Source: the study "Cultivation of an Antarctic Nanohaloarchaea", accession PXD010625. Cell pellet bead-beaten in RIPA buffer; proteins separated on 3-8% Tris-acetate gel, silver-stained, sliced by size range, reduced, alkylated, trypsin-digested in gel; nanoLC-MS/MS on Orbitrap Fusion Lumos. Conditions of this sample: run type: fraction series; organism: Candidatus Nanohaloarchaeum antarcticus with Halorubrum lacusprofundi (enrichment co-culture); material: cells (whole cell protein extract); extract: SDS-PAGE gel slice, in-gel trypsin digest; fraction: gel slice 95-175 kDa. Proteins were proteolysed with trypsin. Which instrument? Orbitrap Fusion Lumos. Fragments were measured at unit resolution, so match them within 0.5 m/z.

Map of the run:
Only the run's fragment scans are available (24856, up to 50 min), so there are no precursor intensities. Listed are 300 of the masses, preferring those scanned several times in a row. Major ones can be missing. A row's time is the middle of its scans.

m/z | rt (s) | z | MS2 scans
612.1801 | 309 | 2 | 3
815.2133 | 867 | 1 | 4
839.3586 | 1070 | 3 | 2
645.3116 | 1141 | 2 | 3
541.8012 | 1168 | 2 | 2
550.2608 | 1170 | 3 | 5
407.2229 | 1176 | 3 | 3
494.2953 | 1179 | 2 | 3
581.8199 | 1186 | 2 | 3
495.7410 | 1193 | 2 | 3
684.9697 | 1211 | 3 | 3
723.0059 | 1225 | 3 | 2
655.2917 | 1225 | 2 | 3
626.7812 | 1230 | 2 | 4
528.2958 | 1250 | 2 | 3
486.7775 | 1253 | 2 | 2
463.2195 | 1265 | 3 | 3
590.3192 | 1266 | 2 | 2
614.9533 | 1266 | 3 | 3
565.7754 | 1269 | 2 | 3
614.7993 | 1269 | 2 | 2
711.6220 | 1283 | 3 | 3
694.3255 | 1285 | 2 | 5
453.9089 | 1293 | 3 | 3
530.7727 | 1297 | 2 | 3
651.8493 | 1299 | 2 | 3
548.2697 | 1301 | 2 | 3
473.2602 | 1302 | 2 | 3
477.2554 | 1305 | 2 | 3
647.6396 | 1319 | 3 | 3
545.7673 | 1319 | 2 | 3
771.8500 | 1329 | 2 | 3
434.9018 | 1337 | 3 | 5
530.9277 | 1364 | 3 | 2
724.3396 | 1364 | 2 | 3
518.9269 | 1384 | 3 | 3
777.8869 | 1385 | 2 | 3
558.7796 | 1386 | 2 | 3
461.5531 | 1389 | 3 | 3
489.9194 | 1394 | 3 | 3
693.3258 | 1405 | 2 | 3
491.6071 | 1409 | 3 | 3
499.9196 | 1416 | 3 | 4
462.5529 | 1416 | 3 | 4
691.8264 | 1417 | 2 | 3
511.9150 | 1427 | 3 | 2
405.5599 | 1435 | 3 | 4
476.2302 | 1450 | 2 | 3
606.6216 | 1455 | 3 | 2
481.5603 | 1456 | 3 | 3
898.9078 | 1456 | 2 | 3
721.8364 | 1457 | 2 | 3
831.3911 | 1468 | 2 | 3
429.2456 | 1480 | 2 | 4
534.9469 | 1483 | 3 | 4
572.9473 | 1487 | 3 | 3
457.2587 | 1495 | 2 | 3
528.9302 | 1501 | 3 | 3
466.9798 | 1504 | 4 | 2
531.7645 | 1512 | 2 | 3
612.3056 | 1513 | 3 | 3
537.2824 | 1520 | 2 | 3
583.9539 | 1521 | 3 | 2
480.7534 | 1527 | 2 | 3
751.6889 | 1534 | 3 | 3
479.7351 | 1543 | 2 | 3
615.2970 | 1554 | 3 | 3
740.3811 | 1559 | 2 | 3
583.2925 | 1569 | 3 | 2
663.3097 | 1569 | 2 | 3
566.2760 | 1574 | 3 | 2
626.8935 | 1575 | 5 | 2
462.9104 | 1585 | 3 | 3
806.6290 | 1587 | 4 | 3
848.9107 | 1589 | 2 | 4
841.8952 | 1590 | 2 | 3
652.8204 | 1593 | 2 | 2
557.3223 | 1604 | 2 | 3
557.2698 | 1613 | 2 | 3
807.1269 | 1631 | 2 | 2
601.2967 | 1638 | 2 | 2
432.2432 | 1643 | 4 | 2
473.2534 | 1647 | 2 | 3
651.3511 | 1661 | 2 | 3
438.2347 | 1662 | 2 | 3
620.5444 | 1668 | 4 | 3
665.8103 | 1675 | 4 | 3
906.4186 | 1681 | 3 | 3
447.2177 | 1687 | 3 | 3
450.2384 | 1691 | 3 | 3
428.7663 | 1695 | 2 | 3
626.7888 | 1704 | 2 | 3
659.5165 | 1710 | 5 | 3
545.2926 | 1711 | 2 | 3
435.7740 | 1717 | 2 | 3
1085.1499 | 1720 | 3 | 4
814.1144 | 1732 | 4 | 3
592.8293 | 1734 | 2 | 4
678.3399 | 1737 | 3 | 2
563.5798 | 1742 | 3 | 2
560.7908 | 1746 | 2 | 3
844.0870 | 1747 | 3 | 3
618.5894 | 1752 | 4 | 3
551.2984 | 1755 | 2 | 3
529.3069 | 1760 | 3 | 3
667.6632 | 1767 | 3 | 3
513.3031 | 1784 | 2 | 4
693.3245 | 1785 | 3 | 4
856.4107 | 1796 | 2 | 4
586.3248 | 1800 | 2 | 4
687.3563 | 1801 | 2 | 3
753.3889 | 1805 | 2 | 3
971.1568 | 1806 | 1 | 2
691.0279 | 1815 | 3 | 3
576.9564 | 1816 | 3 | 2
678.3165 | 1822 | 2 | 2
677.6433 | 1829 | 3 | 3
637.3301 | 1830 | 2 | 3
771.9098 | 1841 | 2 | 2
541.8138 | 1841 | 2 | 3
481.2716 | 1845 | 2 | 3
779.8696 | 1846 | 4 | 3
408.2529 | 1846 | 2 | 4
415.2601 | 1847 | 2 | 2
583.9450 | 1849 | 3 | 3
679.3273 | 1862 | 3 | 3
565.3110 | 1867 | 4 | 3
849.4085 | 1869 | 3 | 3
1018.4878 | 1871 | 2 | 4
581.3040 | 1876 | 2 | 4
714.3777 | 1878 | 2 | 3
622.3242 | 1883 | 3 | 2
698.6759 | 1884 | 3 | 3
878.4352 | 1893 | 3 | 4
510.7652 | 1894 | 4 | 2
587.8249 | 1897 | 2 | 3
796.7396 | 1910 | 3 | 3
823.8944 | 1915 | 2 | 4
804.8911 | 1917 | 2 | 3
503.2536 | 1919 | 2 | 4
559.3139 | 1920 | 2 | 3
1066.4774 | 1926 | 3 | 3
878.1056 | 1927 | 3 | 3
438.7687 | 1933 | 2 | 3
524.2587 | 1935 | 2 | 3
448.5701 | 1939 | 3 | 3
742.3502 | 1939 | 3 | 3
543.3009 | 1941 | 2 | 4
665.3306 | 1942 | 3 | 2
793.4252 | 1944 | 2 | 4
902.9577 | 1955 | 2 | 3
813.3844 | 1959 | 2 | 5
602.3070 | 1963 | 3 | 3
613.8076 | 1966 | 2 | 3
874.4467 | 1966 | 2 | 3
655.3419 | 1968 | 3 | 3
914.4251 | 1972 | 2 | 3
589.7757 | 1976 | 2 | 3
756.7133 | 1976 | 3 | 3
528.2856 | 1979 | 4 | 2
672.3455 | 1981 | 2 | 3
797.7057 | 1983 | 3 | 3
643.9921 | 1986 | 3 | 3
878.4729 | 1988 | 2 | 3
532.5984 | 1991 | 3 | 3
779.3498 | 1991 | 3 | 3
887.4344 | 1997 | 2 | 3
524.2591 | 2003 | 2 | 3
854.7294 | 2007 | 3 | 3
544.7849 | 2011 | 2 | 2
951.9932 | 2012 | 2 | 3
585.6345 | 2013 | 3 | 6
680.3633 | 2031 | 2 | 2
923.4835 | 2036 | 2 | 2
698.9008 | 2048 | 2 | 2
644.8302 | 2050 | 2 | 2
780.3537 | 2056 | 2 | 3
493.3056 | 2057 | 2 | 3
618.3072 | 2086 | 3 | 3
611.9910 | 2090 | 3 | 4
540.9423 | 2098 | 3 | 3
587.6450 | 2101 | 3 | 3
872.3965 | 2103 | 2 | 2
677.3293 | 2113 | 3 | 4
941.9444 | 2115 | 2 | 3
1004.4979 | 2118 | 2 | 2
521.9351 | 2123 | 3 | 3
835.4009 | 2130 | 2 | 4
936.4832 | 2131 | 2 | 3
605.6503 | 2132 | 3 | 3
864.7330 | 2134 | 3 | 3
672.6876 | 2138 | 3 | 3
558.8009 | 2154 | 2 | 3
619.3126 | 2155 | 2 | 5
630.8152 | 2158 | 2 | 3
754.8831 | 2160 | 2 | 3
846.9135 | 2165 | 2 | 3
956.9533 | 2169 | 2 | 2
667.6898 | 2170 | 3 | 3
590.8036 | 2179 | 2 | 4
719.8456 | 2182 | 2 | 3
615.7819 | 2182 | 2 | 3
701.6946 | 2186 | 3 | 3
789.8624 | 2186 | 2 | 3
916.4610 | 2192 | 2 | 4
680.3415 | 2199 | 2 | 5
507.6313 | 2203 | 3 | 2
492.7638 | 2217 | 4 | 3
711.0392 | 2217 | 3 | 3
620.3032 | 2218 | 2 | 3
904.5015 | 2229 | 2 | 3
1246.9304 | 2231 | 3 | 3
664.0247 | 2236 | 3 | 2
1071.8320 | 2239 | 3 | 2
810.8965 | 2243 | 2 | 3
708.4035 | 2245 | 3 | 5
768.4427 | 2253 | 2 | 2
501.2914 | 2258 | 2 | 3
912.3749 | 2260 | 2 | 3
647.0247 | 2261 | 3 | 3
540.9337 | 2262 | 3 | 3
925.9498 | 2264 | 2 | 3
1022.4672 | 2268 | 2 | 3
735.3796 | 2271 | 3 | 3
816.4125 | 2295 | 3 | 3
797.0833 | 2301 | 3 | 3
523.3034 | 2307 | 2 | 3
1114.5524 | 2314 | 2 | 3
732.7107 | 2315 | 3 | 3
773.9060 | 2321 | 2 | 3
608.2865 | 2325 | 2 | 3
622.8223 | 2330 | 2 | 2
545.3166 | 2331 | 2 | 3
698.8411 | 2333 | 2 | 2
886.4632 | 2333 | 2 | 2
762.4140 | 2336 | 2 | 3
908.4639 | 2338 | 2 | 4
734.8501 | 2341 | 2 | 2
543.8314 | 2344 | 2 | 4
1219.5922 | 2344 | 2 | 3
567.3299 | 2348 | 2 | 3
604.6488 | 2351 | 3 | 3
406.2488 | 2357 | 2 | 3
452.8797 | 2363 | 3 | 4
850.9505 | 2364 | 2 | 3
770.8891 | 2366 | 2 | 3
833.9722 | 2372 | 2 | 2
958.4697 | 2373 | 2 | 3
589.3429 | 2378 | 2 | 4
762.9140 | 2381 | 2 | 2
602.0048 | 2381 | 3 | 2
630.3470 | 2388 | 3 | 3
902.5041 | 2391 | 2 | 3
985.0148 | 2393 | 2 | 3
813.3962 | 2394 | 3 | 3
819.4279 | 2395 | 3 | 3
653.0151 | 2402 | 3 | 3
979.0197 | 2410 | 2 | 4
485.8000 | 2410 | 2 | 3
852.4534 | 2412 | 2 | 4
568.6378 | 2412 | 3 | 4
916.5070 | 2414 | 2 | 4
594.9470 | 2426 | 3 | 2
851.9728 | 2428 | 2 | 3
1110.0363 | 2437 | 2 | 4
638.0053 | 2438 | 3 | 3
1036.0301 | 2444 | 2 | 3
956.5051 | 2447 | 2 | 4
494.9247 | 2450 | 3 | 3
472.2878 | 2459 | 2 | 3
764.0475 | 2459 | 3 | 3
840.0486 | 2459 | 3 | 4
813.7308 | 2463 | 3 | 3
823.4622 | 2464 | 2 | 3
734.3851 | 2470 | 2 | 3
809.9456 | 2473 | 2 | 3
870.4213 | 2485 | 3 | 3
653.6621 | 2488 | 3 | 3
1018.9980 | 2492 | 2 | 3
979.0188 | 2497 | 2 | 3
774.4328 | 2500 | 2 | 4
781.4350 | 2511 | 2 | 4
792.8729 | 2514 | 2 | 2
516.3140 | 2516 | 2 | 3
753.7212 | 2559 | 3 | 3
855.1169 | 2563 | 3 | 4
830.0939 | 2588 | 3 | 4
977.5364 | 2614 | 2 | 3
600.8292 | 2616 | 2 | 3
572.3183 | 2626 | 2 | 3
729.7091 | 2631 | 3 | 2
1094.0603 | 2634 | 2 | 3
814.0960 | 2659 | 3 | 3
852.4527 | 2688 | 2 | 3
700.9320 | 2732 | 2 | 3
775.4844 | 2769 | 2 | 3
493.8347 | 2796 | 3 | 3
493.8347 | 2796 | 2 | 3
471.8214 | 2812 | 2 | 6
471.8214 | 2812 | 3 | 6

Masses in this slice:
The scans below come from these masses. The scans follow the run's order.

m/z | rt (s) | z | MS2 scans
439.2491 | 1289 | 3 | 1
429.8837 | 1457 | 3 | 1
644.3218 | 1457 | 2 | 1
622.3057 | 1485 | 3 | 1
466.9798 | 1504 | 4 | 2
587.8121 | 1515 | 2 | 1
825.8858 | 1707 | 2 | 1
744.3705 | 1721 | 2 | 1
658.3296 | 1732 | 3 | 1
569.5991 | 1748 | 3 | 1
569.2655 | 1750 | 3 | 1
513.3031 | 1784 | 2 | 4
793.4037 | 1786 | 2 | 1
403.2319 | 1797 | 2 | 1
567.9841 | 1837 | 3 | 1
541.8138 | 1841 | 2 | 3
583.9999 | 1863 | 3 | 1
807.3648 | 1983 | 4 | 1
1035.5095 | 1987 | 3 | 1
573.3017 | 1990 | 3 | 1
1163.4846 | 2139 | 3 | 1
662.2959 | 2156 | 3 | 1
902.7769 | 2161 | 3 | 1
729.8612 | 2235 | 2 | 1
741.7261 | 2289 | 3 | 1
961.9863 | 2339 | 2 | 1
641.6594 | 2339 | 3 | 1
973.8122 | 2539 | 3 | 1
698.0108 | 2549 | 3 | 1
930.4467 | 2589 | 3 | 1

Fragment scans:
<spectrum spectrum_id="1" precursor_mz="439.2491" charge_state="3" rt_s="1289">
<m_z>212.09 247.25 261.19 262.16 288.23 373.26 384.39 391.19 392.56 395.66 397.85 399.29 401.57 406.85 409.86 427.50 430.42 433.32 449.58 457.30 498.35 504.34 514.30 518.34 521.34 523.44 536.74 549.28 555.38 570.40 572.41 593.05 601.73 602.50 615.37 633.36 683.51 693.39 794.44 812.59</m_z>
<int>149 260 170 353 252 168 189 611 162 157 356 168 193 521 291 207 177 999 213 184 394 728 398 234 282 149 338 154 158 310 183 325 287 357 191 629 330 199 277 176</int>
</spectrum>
Putative peptide: LLRDGKEIESR
Estimated probability: 99%
Interpreted peaks: {"y2": 262.16, "y3": 391.19, "y4": 504.34, "y5": 633.36, "y7²⁺": 409.86, "y10²⁺": 601.73, "b4": 498.35, "b5": 555.38, "b6": 683.51, "b7": 812.59, "b7²⁺": 406.85, "y3-H2O": 373.26, "y5-H2O": 615.37, "b7-H2O": 794.44, "b7-H2O²⁺": 397.85, "prec-H2O³⁺": 433.32}

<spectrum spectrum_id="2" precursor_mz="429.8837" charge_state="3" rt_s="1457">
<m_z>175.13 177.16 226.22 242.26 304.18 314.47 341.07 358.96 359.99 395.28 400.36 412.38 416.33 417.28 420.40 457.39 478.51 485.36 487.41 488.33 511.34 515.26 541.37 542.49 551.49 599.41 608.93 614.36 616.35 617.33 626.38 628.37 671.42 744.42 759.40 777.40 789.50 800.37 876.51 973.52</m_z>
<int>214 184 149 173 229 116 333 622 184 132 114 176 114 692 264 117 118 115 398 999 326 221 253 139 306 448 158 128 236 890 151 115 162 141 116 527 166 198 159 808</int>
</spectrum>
Putative peptide: ADKPVC(+57.02)EALER
Estimated probability: 99%
Interpreted peaks: {"y1": 175.13, "y2": 304.18, "y3": 417.28, "y4": 488.33, "y5": 617.33, "y6": 777.40, "y7": 876.51, "y8": 973.52, "y8²⁺": 487.41, "y9²⁺": 551.49, "y10²⁺": 608.93, "b4": 412.38, "b5": 511.34, "b6": 671.42, "b7": 800.37, "y6-H2O": 759.40, "y8-H2O²⁺": 478.51, "b4-NH3": 395.28}

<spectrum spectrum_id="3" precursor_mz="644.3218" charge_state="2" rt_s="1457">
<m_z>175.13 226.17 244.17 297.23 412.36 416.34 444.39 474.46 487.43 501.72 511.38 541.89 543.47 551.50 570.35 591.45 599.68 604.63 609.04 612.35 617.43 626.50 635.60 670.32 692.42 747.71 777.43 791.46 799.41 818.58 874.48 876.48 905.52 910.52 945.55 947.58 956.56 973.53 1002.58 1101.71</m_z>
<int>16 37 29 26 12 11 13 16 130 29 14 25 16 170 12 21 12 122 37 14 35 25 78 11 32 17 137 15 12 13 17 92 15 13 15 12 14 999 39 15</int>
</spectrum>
Same neutral mass as scan 2, at another charge and at about the same time. Recurring here: that scan's y1, y5, y6, y7, y8, y8²⁺, y9²⁺ and y10²⁺.
Putative peptide: ADKPVC(+57.02)EALER
Estimated probability: 99%
Interpreted peaks: {"y1": 175.13, "y5": 617.43, "y6": 777.43, "y7": 876.48, "y8": 973.53, "y8²⁺": 487.43, "y9²⁺": 551.50, "y10²⁺": 609.04, "b5": 511.38, "b3-H2O": 297.23, "prec-H2O²⁺": 635.60}

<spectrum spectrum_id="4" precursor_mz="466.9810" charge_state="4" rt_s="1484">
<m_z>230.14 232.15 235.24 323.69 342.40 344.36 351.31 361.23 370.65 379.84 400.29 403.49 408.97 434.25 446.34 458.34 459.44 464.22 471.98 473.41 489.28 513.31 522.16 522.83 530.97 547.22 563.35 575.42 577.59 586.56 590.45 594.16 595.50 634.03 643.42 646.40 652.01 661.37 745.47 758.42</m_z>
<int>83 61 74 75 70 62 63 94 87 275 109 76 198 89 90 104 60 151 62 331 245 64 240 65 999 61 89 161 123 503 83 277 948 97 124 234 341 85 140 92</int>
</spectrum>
Putative peptide: VYNGELEDEEIDRRK
Estimated probability: 99%
Interpreted peaks: {"y5²⁺": 344.36, "y6²⁺": 408.97, "y7²⁺": 473.41, "y8²⁺": 530.97, "y9²⁺": 595.50, "y10²⁺": 652.01, "b4": 434.25, "b5": 563.35, "b7²⁺": 403.49, "b11²⁺": 646.40, "a2": 235.24}

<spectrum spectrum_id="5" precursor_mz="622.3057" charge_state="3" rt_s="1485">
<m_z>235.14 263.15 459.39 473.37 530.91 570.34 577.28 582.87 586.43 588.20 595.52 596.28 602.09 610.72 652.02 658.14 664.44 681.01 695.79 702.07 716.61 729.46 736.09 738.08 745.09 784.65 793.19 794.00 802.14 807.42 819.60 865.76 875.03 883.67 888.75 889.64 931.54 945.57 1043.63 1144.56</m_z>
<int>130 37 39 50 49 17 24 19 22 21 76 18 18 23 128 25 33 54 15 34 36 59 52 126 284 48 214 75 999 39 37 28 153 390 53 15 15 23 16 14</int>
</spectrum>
Same neutral mass as scan 4, at another charge and at about the same time. Shared peaks include scan 4's y7²⁺, y8²⁺, y9²⁺ and y10²⁺.
Putative peptide: VYNGELEDEEIDRRK
Estimated probability: 99%
Interpreted peaks: {"y3": 459.39, "y7": 945.57, "y7²⁺": 473.37, "y8²⁺": 530.91, "y9²⁺": 595.52, "y10²⁺": 652.02, "y11²⁺": 716.61, "y12²⁺": 745.09, "y13²⁺": 802.14, "y14²⁺": 883.67, "b2": 263.15, "y9-H2O²⁺": 586.43, "a2": 235.14, "y13-H2O²⁺ or y13-NH3²⁺": 793.19}

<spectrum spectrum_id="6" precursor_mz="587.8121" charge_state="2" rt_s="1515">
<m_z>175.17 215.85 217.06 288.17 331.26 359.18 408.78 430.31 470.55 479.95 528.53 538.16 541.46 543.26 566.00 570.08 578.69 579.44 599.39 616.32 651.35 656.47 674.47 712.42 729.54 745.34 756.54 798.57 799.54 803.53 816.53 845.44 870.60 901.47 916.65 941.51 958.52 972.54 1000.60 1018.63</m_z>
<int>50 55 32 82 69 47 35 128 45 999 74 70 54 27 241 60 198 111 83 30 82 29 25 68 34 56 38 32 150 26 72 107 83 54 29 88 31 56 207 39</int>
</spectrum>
Putative peptide: TDAASLADRVR
Estimated probability: 99%
Interpreted peaks: {"y1": 175.17, "y3": 430.31, "y5": 616.32, "y6": 729.54, "y7": 816.53, "y7²⁺": 408.78, "y9": 958.52, "y9²⁺": 479.95, "b3": 288.17, "b4": 359.18, "b8": 745.34, "b9": 901.47, "b10": 1000.60, "y5-NH3": 599.39, "y6-NH3": 712.42, "y7-H2O": 798.57, "y7-NH3": 799.54, "y8-NH3": 870.60, "y9-NH3": 941.51, "a4": 331.26, "a10": 972.54, "prec-H2O²⁺": 578.69}

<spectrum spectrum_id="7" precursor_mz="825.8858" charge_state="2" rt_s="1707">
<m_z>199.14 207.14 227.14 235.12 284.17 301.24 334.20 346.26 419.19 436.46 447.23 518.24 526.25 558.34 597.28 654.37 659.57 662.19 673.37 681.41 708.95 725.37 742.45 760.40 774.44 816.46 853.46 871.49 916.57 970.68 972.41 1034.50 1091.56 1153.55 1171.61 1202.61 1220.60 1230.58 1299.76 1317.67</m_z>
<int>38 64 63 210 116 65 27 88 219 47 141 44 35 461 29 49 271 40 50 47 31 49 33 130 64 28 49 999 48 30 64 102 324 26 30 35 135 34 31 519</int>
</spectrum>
Putative peptide: YAVPEGYPTDPDAGAK
Estimated probability: 99%
Interpreted peaks: {"y4": 346.26, "y6": 558.34, "y7": 673.37, "y8": 774.44, "y9": 871.49, "y9²⁺": 436.46, "y10": 1034.50, "y11": 1091.56, "y12": 1220.60, "y13": 1317.67, "y13²⁺": 659.57, "y14²⁺": 708.95, "b2": 235.12, "b3": 334.20, "y9-H2O": 853.46, "y12-H2O": 1202.61, "y13-H2O": 1299.76, "a2": 207.14}

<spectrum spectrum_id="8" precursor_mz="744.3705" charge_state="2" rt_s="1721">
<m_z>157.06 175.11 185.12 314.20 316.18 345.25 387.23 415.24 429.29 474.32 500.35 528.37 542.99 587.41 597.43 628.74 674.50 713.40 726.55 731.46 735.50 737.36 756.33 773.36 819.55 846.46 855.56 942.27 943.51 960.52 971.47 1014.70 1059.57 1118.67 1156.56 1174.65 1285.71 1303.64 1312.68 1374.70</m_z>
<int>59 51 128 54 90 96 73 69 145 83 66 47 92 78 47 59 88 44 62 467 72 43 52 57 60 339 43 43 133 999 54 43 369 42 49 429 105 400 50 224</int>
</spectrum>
Putative peptide: IAEDVNDGSIEGIR
Estimated probability: 99%
Interpreted peaks: {"y1": 175.11, "y3": 345.25, "y4": 474.32, "y5": 587.41, "y6": 674.50, "y7": 731.46, "y8": 846.46, "y9": 960.52, "y10": 1059.57, "y11": 1174.65, "y12": 1303.64, "y13": 1374.70, "b2": 185.12, "b3": 314.20, "b4": 429.29, "b5": 528.37, "b10": 1014.70, "y7-H2O": 713.40, "y9-NH3": 943.51, "y11-H2O": 1156.56, "a5": 500.35, "a13 or y12-H2O": 1285.71, "prec-H2O²⁺": 735.50}

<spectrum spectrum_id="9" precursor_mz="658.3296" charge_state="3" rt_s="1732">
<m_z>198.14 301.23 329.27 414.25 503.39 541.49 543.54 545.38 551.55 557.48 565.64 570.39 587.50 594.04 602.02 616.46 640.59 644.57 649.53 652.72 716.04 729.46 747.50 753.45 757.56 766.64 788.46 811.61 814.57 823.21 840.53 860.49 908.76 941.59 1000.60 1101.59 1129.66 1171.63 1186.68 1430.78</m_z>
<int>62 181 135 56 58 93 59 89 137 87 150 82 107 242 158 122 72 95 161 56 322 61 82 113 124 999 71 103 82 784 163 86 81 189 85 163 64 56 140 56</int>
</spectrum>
Putative peptide: ASGIITDEGGMTSHAAIVSR
Estimated probability: 99%
Interpreted peaks: {"y5": 545.38, "y6": 616.46, "y7": 753.45, "y8": 840.53, "y9": 941.59, "y11": 1129.66, "y11²⁺": 565.64, "y12": 1186.68, "y12²⁺": 594.04, "y14": 1430.78, "y14²⁺": 716.04, "y15²⁺": 766.64, "y16²⁺": 823.21, "b4": 329.27, "y13-H2O²⁺": 649.53, "y15-H2O²⁺": 757.56, "b3-H2O": 198.14, "b13-H2O²⁺": 602.02, "a4": 301.23, "a5": 414.25, "prec-H2O³⁺": 652.72}

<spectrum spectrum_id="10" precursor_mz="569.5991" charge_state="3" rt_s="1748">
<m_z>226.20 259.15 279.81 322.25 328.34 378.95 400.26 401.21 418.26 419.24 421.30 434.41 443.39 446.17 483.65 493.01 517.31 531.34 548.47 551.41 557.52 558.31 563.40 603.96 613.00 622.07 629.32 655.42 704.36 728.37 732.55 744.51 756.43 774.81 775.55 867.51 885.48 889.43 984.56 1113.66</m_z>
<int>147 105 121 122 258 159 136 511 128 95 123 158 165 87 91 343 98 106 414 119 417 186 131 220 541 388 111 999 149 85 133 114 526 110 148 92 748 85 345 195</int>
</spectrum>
Putative peptide: ENGYEEVETPHVFR picked at isotope +1
Estimated probability: 99%
Interpreted peaks: {"y2": 322.25, "y3": 421.30, "y4": 558.31, "y4²⁺": 279.81, "y5": 655.42, "y5²⁺": 328.34, "y6": 756.43, "y6²⁺": 378.95, "y7": 885.48, "y7²⁺": 443.39, "y8": 984.56, "y8²⁺": 493.01, "y9": 1113.66, "y9²⁺": 557.52, "y10²⁺": 622.07, "y7-H2O": 867.51, "y7-H2O²⁺": 434.41, "y9-H2O²⁺": 548.47, "y10-H2O²⁺": 613.00, "b2-H2O": 226.20, "b4-H2O": 446.17, "b6-H2O": 704.36, "b9-H2O²⁺": 517.31, "prec-H2O³⁺": 563.40}

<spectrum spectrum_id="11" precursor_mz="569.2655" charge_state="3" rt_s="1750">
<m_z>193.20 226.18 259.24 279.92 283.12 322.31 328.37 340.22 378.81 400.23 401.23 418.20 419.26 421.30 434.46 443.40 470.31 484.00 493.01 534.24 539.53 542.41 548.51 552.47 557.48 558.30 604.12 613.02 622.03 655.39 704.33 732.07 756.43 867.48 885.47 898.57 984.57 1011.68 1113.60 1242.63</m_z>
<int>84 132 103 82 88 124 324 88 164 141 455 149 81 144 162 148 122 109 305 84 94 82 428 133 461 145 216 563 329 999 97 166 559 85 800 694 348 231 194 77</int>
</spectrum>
Putative peptide: ENGYEEVETPHVFR
Estimated probability: 99%
Interpreted peaks: {"y2": 322.31, "y3": 421.30, "y4": 558.30, "y4²⁺": 279.92, "y5": 655.39, "y5²⁺": 328.37, "y6": 756.43, "y6²⁺": 378.81, "y7": 885.47, "y7²⁺": 443.40, "y8": 984.57, "y8²⁺": 493.01, "y9": 1113.60, "y9²⁺": 557.48, "y10": 1242.63, "y10²⁺": 622.03, "y12²⁺": 732.07, "y7-H2O": 867.48, "y7-H2O²⁺": 434.46, "y8-H2O²⁺": 484.00, "y10-H2O²⁺": 613.02, "b2-H2O": 226.18, "b3-H2O": 283.12, "b6-H2O": 704.33}

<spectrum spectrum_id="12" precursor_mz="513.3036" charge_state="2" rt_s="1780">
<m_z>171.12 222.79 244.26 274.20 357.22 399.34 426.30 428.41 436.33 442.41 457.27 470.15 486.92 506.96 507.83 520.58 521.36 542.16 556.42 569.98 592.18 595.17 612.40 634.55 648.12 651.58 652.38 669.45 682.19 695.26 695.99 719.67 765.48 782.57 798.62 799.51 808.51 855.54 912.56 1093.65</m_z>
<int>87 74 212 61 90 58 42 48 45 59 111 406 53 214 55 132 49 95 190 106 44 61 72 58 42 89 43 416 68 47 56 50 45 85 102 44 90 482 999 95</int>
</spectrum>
Putative peptide: LGGELVNVPK
Estimated probability: 99%
Interpreted peaks: {"y2": 244.26, "y4": 457.27, "y5": 556.42, "y6": 669.45, "y7": 798.62, "y8": 855.54, "y8²⁺": 428.41, "y9": 912.56, "b2": 171.12, "b4": 357.22, "b5": 470.15, "b8": 782.57, "b8-NH3": 765.48, "y7 13C": 799.51}

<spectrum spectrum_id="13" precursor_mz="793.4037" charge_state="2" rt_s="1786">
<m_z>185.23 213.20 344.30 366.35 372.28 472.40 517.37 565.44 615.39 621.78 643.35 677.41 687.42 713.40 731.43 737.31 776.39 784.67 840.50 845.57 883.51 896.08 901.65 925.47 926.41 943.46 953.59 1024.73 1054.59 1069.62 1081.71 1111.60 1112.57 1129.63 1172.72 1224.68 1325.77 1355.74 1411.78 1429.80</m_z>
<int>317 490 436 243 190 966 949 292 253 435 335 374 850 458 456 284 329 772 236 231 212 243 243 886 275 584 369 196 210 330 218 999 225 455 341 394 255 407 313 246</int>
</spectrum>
Putative peptide: LVMIGQ(+0.98)PDVDGRER
Estimated probability: 95%
Interpreted peaks: {"y4": 517.37, "y6": 731.43, "y8": 943.46, "y8²⁺": 472.40, "y10": 1129.63, "y10²⁺": 565.44, "y11²⁺": 621.78, "y12²⁺": 687.42, "y13²⁺": 737.31, "b2": 213.20, "b3": 344.30, "b6": 643.35, "b10": 1069.62, "b13": 1411.78, "y6-H2O": 713.40, "y9-H2O": 1054.59, "a2": 185.23, "a6 or y5-NH3": 615.39, "prec-H2O²⁺": 784.67}

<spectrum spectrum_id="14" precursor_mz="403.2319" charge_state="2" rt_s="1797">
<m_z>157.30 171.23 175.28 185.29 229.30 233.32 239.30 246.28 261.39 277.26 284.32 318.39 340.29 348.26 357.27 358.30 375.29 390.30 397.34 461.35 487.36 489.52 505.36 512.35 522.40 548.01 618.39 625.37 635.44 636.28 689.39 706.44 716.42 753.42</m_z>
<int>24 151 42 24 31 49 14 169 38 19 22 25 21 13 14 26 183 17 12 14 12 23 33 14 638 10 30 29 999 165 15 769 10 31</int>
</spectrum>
Putative peptide: VALFEAR
Estimated probability: 99%
Interpreted peaks: {"y1": 175.28, "y2": 246.28, "y3": 375.29, "y4": 522.40, "y5": 635.44, "y5²⁺": 318.39, "y6": 706.44, "b2": 171.23, "b3": 284.32, "y1-H2O": 157.30, "y2-NH3": 229.30, "y3-NH3": 358.30, "y4-NH3": 505.36, "y5-NH3": 618.39, "y5 13C": 636.28}

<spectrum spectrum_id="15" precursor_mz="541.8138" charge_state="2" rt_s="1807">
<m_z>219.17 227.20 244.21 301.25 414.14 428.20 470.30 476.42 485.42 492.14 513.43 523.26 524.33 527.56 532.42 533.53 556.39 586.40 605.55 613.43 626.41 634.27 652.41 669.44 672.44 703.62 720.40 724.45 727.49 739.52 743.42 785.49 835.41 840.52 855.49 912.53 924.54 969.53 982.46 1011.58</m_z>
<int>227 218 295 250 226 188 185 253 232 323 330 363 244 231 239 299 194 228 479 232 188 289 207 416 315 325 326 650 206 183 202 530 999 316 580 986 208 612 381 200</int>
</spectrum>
Compared with scan 12, this peptide measures about 57.02 Da heavier. Recurring here: scan 12's y2, y5 and y6. Shifted by that mass: that scan's b4 to 414.14, y7 to 855.49, y8 to 912.53, y9 to 969.53.
Putative peptide: LGGE(+57.02)LVNVPK
Estimated probability: 70%
Other candidates: (+57.02)-LGGELVNVPK (prob. 20%)
Interpreted peaks (best match): {"y2": 244.21, "y5": 556.39, "y6": 669.44, "y7": 855.49, "y7²⁺": 428.20, "y8": 912.53, "y9": 969.53, "y9²⁺": 485.42, "b4": 414.14, "b6": 626.41, "y2-NH3": 227.20, "y6-NH3": 652.41, "y9-H2O²⁺": 476.42}

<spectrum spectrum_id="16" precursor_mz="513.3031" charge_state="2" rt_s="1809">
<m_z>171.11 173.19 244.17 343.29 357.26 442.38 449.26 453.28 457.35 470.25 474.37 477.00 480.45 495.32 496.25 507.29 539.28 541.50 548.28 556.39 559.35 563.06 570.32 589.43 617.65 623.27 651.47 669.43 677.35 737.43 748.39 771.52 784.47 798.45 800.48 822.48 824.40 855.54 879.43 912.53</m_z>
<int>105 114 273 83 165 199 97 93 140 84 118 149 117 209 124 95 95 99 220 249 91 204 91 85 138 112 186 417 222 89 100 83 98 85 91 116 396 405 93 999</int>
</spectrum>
The same precursor as scan 12 and at about the same time. Recurring here: that scan's b5, y2, y4, y5, y6, y7, y8 and y9.
Putative peptide: LGGELVNVPK
Estimated probability: 99%
Interpreted peaks: {"y2": 244.17, "y3": 343.29, "y4": 457.35, "y5": 556.39, "y6": 669.43, "y7": 798.45, "y8": 855.54, "y9": 912.53, "b2": 171.11, "b4": 357.26, "b5": 470.25, "b9": 879.43}

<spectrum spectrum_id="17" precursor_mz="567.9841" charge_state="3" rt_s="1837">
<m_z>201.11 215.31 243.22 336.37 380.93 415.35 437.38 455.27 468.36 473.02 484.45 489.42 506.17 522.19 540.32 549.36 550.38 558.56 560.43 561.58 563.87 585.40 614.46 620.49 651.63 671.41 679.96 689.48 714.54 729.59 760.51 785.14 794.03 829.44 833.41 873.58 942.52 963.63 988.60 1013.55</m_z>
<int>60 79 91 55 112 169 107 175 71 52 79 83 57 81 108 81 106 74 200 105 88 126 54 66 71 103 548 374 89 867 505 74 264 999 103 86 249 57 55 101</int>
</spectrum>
Putative peptide: VREVTEDIAEALKTK
Estimated probability: 99%
Interpreted peaks: {"y4": 489.42, "y5": 560.43, "y6": 689.48, "y7": 760.51, "y7²⁺": 380.93, "y8": 873.58, "y8²⁺": 437.38, "y9": 988.60, "b4": 484.45, "b5": 585.40, "b6": 714.54, "b7": 829.44, "b7²⁺": 415.35, "b8": 942.52, "b9": 1013.55, "y6-H2O": 671.41, "y10-H2O²⁺": 550.38}

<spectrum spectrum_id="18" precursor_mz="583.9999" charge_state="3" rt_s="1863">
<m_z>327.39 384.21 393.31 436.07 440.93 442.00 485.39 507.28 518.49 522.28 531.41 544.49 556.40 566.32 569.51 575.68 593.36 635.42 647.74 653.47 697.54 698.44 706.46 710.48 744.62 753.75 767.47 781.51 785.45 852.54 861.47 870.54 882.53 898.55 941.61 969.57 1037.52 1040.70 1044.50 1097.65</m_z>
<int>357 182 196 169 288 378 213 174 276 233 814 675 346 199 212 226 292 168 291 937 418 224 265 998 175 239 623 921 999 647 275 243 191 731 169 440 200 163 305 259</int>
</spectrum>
Putative peptide: ARELVESLAAGPPIAQK
Estimated probability: 99%
Interpreted peaks: {"y5": 556.40, "y6": 653.47, "y6²⁺": 327.39, "y7": 710.48, "y8": 781.51, "y9": 852.54, "y14²⁺": 697.54, "b5": 569.51, "b7": 785.45, "b7²⁺": 393.31, "b8": 898.55, "b9": 969.57, "b9²⁺": 485.39, "b10": 1040.70, "b11": 1097.65, "y6-H2O": 635.42, "b7-H2O": 767.47, "b8-H2O²⁺": 440.93}

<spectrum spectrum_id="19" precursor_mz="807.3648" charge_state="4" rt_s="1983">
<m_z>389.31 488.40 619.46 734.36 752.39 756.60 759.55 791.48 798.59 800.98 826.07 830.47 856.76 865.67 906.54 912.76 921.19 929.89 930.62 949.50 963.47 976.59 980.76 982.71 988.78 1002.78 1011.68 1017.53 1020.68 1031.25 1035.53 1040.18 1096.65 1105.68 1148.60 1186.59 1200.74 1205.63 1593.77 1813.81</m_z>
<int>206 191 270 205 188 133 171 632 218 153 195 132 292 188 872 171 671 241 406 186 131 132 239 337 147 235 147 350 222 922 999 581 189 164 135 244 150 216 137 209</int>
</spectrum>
Putative peptide: QHPENFVDVHPNDAEEYGIEDGDMVTLR
Estimated probability: 99%
Interpreted peaks: {"y3": 389.31, "y4": 488.40, "y5": 619.46, "y6": 734.36, "y7": 791.48, "y8": 906.54, "y9": 1035.53, "y10": 1148.60, "y11": 1205.63, "y24³⁺": 912.76, "b14²⁺": 800.98, "b15²⁺": 865.67, "b16²⁺": 929.89, "b17²⁺": 1011.68, "b18²⁺": 1040.18, "b19²⁺": 1096.65, "b26³⁺": 980.76, "y9-H2O": 1017.53, "b8-H2O": 949.50, "b10-NH3": 1186.59, "b16-H2O²⁺": 921.19, "b18-H2O²⁺": 1031.25}

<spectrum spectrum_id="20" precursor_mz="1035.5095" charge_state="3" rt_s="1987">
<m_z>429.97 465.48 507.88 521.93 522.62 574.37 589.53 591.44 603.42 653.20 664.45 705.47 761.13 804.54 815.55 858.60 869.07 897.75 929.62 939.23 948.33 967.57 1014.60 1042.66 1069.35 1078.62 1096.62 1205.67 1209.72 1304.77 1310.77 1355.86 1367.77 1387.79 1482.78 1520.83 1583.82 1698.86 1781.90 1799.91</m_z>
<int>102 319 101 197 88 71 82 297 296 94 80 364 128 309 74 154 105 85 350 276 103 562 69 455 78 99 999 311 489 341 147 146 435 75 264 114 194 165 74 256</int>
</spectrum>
Putative peptide: NLVEHAGHAIYVTDTDGTIEYVNPAFTR picked at isotope +1
Estimated probability: 99%
Interpreted peaks: {"y5": 591.44, "y6": 705.47, "y7": 804.54, "y8": 967.57, "y9": 1096.62, "y10": 1209.72, "y11": 1310.77, "y12": 1367.77, "y13": 1482.78, "y14": 1583.82, "y15": 1698.86, "y16": 1799.91, "b6": 664.45, "b8": 858.60, "b8²⁺": 429.97, "b9": 929.62, "b9²⁺": 465.48, "b10": 1042.66, "b10²⁺": 521.93, "b11": 1205.67, "b11²⁺": 603.42, "b12": 1304.77, "b12²⁺": 653.20, "b14": 1520.83, "b14²⁺": 761.13, "b14³⁺": 507.88, "b16²⁺": 869.07, "b17²⁺": 897.75, "b18²⁺": 948.33, "b20²⁺": 1069.35, "y5-NH3": 574.37, "y9-H2O": 1078.62, "y16-H2O": 1781.90, "b13-H2O": 1387.79, "b18-H2O²⁺": 939.23, "a10": 1014.60}

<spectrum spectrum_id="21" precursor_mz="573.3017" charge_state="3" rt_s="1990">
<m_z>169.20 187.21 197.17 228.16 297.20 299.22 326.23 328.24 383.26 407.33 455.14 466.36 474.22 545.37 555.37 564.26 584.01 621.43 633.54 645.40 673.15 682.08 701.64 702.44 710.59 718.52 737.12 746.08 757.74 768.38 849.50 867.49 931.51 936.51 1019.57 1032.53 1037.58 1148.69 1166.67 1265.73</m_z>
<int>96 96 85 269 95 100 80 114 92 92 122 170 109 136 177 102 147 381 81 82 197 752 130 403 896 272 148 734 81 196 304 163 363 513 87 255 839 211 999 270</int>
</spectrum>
Putative peptide: GGIAGPVETSFGTHFIK
Estimated probability: 99%
Interpreted peaks: {"y3": 407.33, "y5": 645.40, "y6": 702.44, "y7": 849.50, "y8": 936.51, "y9": 1037.58, "y10": 1166.67, "y10²⁺": 584.01, "y11": 1265.73, "y11²⁺": 633.54, "y12²⁺": 682.08, "y12³⁺": 455.14, "y13²⁺": 710.59, "y13³⁺": 474.22, "y14²⁺": 746.08, "b3": 228.16, "b4": 299.22, "y9-H2O": 1019.57, "y13-H2O²⁺": 701.64, "y14-H2O²⁺": 737.12, "a5": 328.24}

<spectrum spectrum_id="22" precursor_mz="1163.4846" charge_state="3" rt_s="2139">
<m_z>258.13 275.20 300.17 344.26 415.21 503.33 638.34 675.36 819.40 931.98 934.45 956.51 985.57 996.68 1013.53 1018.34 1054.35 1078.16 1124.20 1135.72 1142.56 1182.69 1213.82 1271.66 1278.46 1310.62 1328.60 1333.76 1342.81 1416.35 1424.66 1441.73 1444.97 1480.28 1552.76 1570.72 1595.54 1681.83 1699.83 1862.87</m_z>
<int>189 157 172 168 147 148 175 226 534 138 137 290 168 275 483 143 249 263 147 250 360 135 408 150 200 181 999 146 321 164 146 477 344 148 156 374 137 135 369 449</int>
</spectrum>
Putative peptide: DALDDAGFEEGVDYEYEELGEEGHGSGDIDQK
Estimated probability: 99%
Interpreted peaks: {"y2": 275.20, "y4": 503.33, "y6": 675.36, "y8": 819.40, "y9": 956.51, "y10": 1013.53, "y11": 1142.56, "y12": 1271.66, "y13": 1328.60, "y14": 1441.73, "y15": 1570.72, "y16": 1699.83, "y17": 1862.87, "y17²⁺": 931.98, "y18²⁺": 996.68, "y19²⁺": 1078.16, "y20²⁺": 1135.72, "y22²⁺": 1213.82, "y23²⁺": 1278.46, "y24²⁺": 1342.81, "y25²⁺": 1416.35, "y26²⁺": 1444.97, "y27²⁺": 1480.28, "y29²⁺": 1595.54, "b3": 300.17, "b4": 415.21, "b9": 934.45, "y2-NH3": 258.13, "y13-H2O": 1310.62, "y14-NH3": 1424.66, "y15-H2O": 1552.76, "y16-H2O": 1681.83, "y24-H2O²⁺": 1333.76}

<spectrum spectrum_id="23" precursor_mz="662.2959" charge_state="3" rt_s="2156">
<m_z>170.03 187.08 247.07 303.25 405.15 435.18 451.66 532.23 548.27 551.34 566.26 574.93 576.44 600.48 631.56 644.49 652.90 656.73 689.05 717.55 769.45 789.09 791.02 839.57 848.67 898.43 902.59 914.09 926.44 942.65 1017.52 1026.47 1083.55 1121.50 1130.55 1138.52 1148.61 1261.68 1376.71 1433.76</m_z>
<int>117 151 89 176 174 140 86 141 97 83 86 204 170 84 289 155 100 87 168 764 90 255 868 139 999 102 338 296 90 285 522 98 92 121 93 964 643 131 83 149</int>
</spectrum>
Putative peptide: TGMDFGDIMDLEQNDKR
Estimated probability: 99%
Interpreted peaks: {"y2": 303.25, "y4": 532.23, "y7": 902.59, "y8": 1017.52, "y9": 1148.61, "y9²⁺": 574.93, "y10": 1261.68, "y10²⁺": 631.56, "y11": 1376.71, "y11²⁺": 689.05, "y12": 1433.76, "y12²⁺": 717.55, "y13²⁺": 791.02, "y14²⁺": 848.67, "y15²⁺": 914.09, "y16²⁺": 942.65, "b4": 405.15, "b10": 1083.55, "y9-H2O": 1130.55, "y14-H2O²⁺": 839.57}

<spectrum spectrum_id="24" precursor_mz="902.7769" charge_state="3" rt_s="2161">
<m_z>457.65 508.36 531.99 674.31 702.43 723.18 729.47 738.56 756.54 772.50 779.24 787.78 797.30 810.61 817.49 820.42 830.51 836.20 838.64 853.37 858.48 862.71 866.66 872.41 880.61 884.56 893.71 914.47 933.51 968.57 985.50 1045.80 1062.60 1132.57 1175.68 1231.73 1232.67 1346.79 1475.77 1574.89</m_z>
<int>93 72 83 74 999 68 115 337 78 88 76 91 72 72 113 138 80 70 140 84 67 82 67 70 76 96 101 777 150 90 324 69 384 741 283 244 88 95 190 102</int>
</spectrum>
Putative peptide: WAIHPSQIEIGNEVFAPDPETAER
Estimated probability: 99%
Interpreted peaks: {"y6": 702.43, "y7": 817.49, "y8": 914.47, "y9": 985.50, "y10": 1132.57, "y11": 1231.73, "b4": 508.36, "b7": 820.42, "b8": 933.51, "b9": 1062.60, "b9²⁺": 531.99, "b10": 1175.68, "b12": 1346.79, "b13": 1475.77, "b13²⁺": 738.56, "b14": 1574.89, "b14²⁺": 787.78, "y9-NH3": 968.57}

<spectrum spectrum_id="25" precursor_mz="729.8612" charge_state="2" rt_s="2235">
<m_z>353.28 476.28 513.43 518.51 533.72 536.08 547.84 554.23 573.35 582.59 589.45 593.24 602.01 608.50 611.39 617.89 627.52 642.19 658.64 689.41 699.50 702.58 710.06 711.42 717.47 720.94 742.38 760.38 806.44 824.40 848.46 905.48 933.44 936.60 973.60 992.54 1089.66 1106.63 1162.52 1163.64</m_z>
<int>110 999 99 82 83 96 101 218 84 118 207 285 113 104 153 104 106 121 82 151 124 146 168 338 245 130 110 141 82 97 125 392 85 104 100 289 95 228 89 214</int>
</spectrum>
Putative peptide: (-17.03)-QIQNSGMQIPGFR
Estimated probability: 99%
Interpreted peaks: {"y4": 476.28, "y5": 589.45, "y6": 717.47, "y7": 848.46, "y8": 905.48, "y9": 992.54, "y10": 1106.63, "y11²⁺": 617.89, "b3": 353.28, "b5": 554.23, "b6": 611.39, "b7": 742.38, "b6-H2O": 593.24, "prec-H2O²⁺": 720.94}

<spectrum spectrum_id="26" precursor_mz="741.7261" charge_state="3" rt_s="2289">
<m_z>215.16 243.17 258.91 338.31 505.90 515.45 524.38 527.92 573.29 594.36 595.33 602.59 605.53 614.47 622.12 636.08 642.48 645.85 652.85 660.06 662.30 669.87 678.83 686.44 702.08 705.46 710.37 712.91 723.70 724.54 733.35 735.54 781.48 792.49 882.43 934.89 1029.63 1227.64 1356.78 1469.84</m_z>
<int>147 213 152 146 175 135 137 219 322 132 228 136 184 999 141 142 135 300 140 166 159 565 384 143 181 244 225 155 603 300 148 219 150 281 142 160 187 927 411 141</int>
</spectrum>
Putative peptide: ELLADVLIEPTFTAHPTEAR
Estimated probability: 99%
Interpreted peaks: {"y5": 573.29, "y6": 710.37, "y7": 781.48, "y8": 882.43, "y9": 1029.63, "y9²⁺": 515.45, "y11": 1227.64, "y11²⁺": 614.47, "y12": 1356.78, "y12²⁺": 678.83, "y13": 1469.84, "y13²⁺": 735.54, "y17²⁺": 934.89, "b2": 243.17, "y11-H2O²⁺": 605.53, "y12-H2O²⁺": 669.87, "b3-H2O": 338.31, "b5-H2O": 524.38, "b12-H2O²⁺": 662.30, "b13-H2O²⁺": 712.91, "a2": 215.16}

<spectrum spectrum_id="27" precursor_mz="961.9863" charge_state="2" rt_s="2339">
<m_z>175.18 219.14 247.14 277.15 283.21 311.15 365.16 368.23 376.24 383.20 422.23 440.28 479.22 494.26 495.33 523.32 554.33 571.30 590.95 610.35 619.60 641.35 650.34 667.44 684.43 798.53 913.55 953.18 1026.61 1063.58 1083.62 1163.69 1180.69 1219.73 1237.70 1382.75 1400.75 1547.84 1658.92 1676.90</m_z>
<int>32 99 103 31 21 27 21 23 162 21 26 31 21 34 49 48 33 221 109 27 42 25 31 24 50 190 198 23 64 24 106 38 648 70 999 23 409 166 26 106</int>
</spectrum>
Putative peptide: FVEFYGPGLDNLPLADR
Estimated probability: 99%
Interpreted peaks: {"y1": 175.18, "y5": 571.30, "y6": 684.43, "y7": 798.53, "y8": 913.55, "y9": 1026.61, "y10": 1083.62, "y11": 1180.69, "y11²⁺": 590.95, "y12": 1237.70, "y12²⁺": 619.60, "y13": 1400.75, "y14": 1547.84, "y15": 1676.90, "b2": 247.14, "b3": 376.24, "b4": 523.32, "y5-NH3": 554.33, "y6-NH3": 667.44, "y11-NH3": 1163.69, "y12-H2O": 1219.73, "y12-H2O²⁺": 610.35, "y13-H2O": 1382.75, "y15-H2O": 1658.92, "a2": 219.14, "a4": 495.33, "prec-H2O²⁺": 953.18}

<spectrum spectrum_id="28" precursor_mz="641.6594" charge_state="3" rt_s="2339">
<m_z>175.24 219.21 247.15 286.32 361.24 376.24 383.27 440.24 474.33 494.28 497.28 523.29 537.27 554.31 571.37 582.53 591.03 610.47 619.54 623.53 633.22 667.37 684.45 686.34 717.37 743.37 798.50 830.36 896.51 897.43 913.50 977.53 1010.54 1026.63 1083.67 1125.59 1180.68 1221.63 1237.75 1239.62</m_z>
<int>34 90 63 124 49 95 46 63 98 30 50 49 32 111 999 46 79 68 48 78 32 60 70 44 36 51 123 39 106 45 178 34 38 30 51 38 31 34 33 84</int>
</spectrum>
Same neutral mass as scan 27, at another charge and at about the same time. Shared peaks include that scan's y7, y8, y9, y10, y11, y11²⁺, y12 and y12²⁺.
Putative peptide: FVEFYGPGLDNLPLADR
Estimated probability: 99%
Interpreted peaks: {"y1": 175.24, "y3": 361.24, "y4": 474.33, "y5": 571.37, "y5²⁺": 286.32, "y6": 684.45, "y7": 798.50, "y8": 913.50, "y9": 1026.63, "y10": 1083.67, "y11": 1180.68, "y11²⁺": 591.03, "y12": 1237.75, "y12²⁺": 619.54, "b2": 247.15, "b3": 376.24, "b4": 523.29, "b5": 686.34, "b6": 743.37, "b9": 1010.54, "b10": 1125.59, "b11": 1239.62, "y8-NH3": 896.51, "y12-H2O²⁺": 610.47, "b8-H2O²⁺": 440.24, "b11-H2O": 1221.63, "a2": 219.21, "y5-NH3 or b10-H2O²⁺": 554.31}

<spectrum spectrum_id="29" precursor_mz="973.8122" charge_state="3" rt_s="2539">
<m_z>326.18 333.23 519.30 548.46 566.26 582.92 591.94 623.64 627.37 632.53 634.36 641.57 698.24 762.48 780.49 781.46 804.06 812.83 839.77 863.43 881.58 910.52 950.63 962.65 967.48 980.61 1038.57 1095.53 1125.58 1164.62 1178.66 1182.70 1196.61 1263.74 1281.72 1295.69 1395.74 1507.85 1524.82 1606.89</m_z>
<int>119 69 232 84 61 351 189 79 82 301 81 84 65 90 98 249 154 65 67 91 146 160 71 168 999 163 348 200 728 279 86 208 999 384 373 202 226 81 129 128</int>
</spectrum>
Putative peptide: LADHETLTVDSVLETVASAGEFDSVSAR
Estimated probability: 99%
Interpreted peaks: {"y3": 333.23, "y5": 519.30, "y6": 634.36, "y7": 781.46, "y8": 910.52, "y9": 967.48, "y10": 1038.57, "y11": 1125.58, "y12": 1196.61, "y13": 1295.69, "b5": 566.26, "b7": 780.49, "b8": 881.58, "b9": 980.61, "b10": 1095.53, "b10²⁺": 548.46, "b11": 1182.70, "b11²⁺": 591.94, "b12": 1281.72, "b12²⁺": 641.57, "b13²⁺": 698.24, "b15²⁺": 812.83, "y9-NH3": 950.63, "y12-H2O": 1178.66, "b8-H2O": 863.43, "b9-H2O": 962.65, "b11-H2O": 1164.62, "b12-H2O": 1263.74, "b12-H2O²⁺": 632.53, "b15-H2O": 1606.89, "b15-H2O²⁺": 804.06, "b14²⁺ or b7-H2O": 762.48}

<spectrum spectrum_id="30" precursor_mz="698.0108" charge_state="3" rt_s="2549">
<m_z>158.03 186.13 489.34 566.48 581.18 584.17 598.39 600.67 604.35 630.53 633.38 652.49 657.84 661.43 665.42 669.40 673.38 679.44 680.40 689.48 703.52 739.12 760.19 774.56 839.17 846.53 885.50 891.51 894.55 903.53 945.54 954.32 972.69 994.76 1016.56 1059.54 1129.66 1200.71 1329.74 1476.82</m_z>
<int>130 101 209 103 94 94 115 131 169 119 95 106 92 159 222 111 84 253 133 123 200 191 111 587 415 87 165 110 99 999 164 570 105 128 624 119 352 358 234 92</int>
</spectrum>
Putative peptide: NATEEAFEALIEAVDGEKR
Estimated probability: 99%
Interpreted peaks: {"y4": 489.34, "y5": 604.35, "y6": 703.52, "y8": 903.53, "y9": 1016.56, "y10": 1129.66, "y11": 1200.71, "y12": 1329.74, "y12²⁺": 665.42, "y13": 1476.82, "y13²⁺": 739.12, "y15²⁺": 839.17, "y17²⁺": 954.32, "b2": 186.13, "y8-H2O": 885.50, "y16-H2O²⁺": 894.55, "b6-H2O": 598.39, "b10-NH3": 1059.54, "y14²⁺ or y7": 774.56}

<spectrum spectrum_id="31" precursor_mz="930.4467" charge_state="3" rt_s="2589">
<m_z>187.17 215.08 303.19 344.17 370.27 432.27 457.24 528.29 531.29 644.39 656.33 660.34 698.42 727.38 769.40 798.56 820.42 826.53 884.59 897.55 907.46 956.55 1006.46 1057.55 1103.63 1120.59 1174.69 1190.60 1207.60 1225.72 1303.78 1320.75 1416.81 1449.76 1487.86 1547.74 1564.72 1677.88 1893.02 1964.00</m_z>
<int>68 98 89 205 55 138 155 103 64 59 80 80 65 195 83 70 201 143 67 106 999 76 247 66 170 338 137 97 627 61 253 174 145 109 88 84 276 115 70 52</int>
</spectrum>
Putative peptide: DVEIAQAVASQIDELSNVSC(+57.02)EVEQR
Estimated probability: 99%
Interpreted peaks: {"y2": 303.19, "y3": 432.27, "y4": 531.29, "y5": 660.34, "y6": 820.42, "y7": 907.46, "y8": 1006.46, "y9": 1120.59, "y10": 1207.60, "y11": 1320.75, "y12": 1449.76, "y13": 1564.72, "y14": 1677.88, "y16": 1893.02, "y17": 1964.00, "b2": 215.08, "b3": 344.17, "b4": 457.24, "b5": 528.29, "b6": 656.33, "b7": 727.38, "b8": 826.53, "b9": 897.55, "b12": 1225.72, "y10-NH3": 1190.60, "y13-NH3": 1547.74, "a2": 187.17, "a8": 798.56, "a10": 956.55}

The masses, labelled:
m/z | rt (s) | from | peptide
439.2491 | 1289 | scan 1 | LLRDGKEIESR
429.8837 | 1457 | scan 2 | ADKPVC(+57.02)EALER
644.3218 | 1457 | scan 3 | ADKPVC(+57.02)EALER
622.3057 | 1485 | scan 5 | VYNGELEDEEIDRRK
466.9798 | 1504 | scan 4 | VYNGELEDEEIDRRK
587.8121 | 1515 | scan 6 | TDAASLADRVR
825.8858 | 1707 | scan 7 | YAVPEGYPTDPDAGAK
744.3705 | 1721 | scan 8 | IAEDVNDGSIEGIR
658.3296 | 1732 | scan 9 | ASGIITDEGGMTSHAAIVSR
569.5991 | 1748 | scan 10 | ENGYEEVETPHVFR picked at isotope +1
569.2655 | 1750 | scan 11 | ENGYEEVETPHVFR
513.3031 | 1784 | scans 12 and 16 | LGGELVNVPK
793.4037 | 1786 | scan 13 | LVMIGQ(+0.98)PDVDGRER
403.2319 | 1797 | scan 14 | VALFEAR
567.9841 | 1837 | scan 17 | VREVTEDIAEALKTK
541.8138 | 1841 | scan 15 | LGGE(+57.02)LVNVPK (site uncertain)
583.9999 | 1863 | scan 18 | ARELVESLAAGPPIAQK
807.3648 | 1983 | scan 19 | QHPENFVDVHPNDAEEYGIEDGDMVTLR
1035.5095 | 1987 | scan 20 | NLVEHAGHAIYVTDTDGTIEYVNPAFTR picked at isotope +1
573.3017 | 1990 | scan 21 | GGIAGPVETSFGTHFIK
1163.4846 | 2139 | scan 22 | DALDDAGFEEGVDYEYEELGEEGHGSGDIDQK
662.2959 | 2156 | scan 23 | TGMDFGDIMDLEQNDKR
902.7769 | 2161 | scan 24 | WAIHPSQIEIGNEVFAPDPETAER
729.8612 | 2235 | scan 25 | (-17.03)-QIQNSGMQIPGFR
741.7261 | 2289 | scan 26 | ELLADVLIEPTFTAHPTEAR
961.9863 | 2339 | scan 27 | FVEFYGPGLDNLPLADR
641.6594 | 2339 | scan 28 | FVEFYGPGLDNLPLADR
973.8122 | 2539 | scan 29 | LADHETLTVDSVLETVASAGEFDSVSAR
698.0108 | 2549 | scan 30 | NATEEAFEALIEAVDGEKR
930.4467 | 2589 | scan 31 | DVEIAQAVASQIDELSNVSC(+57.02)EVEQR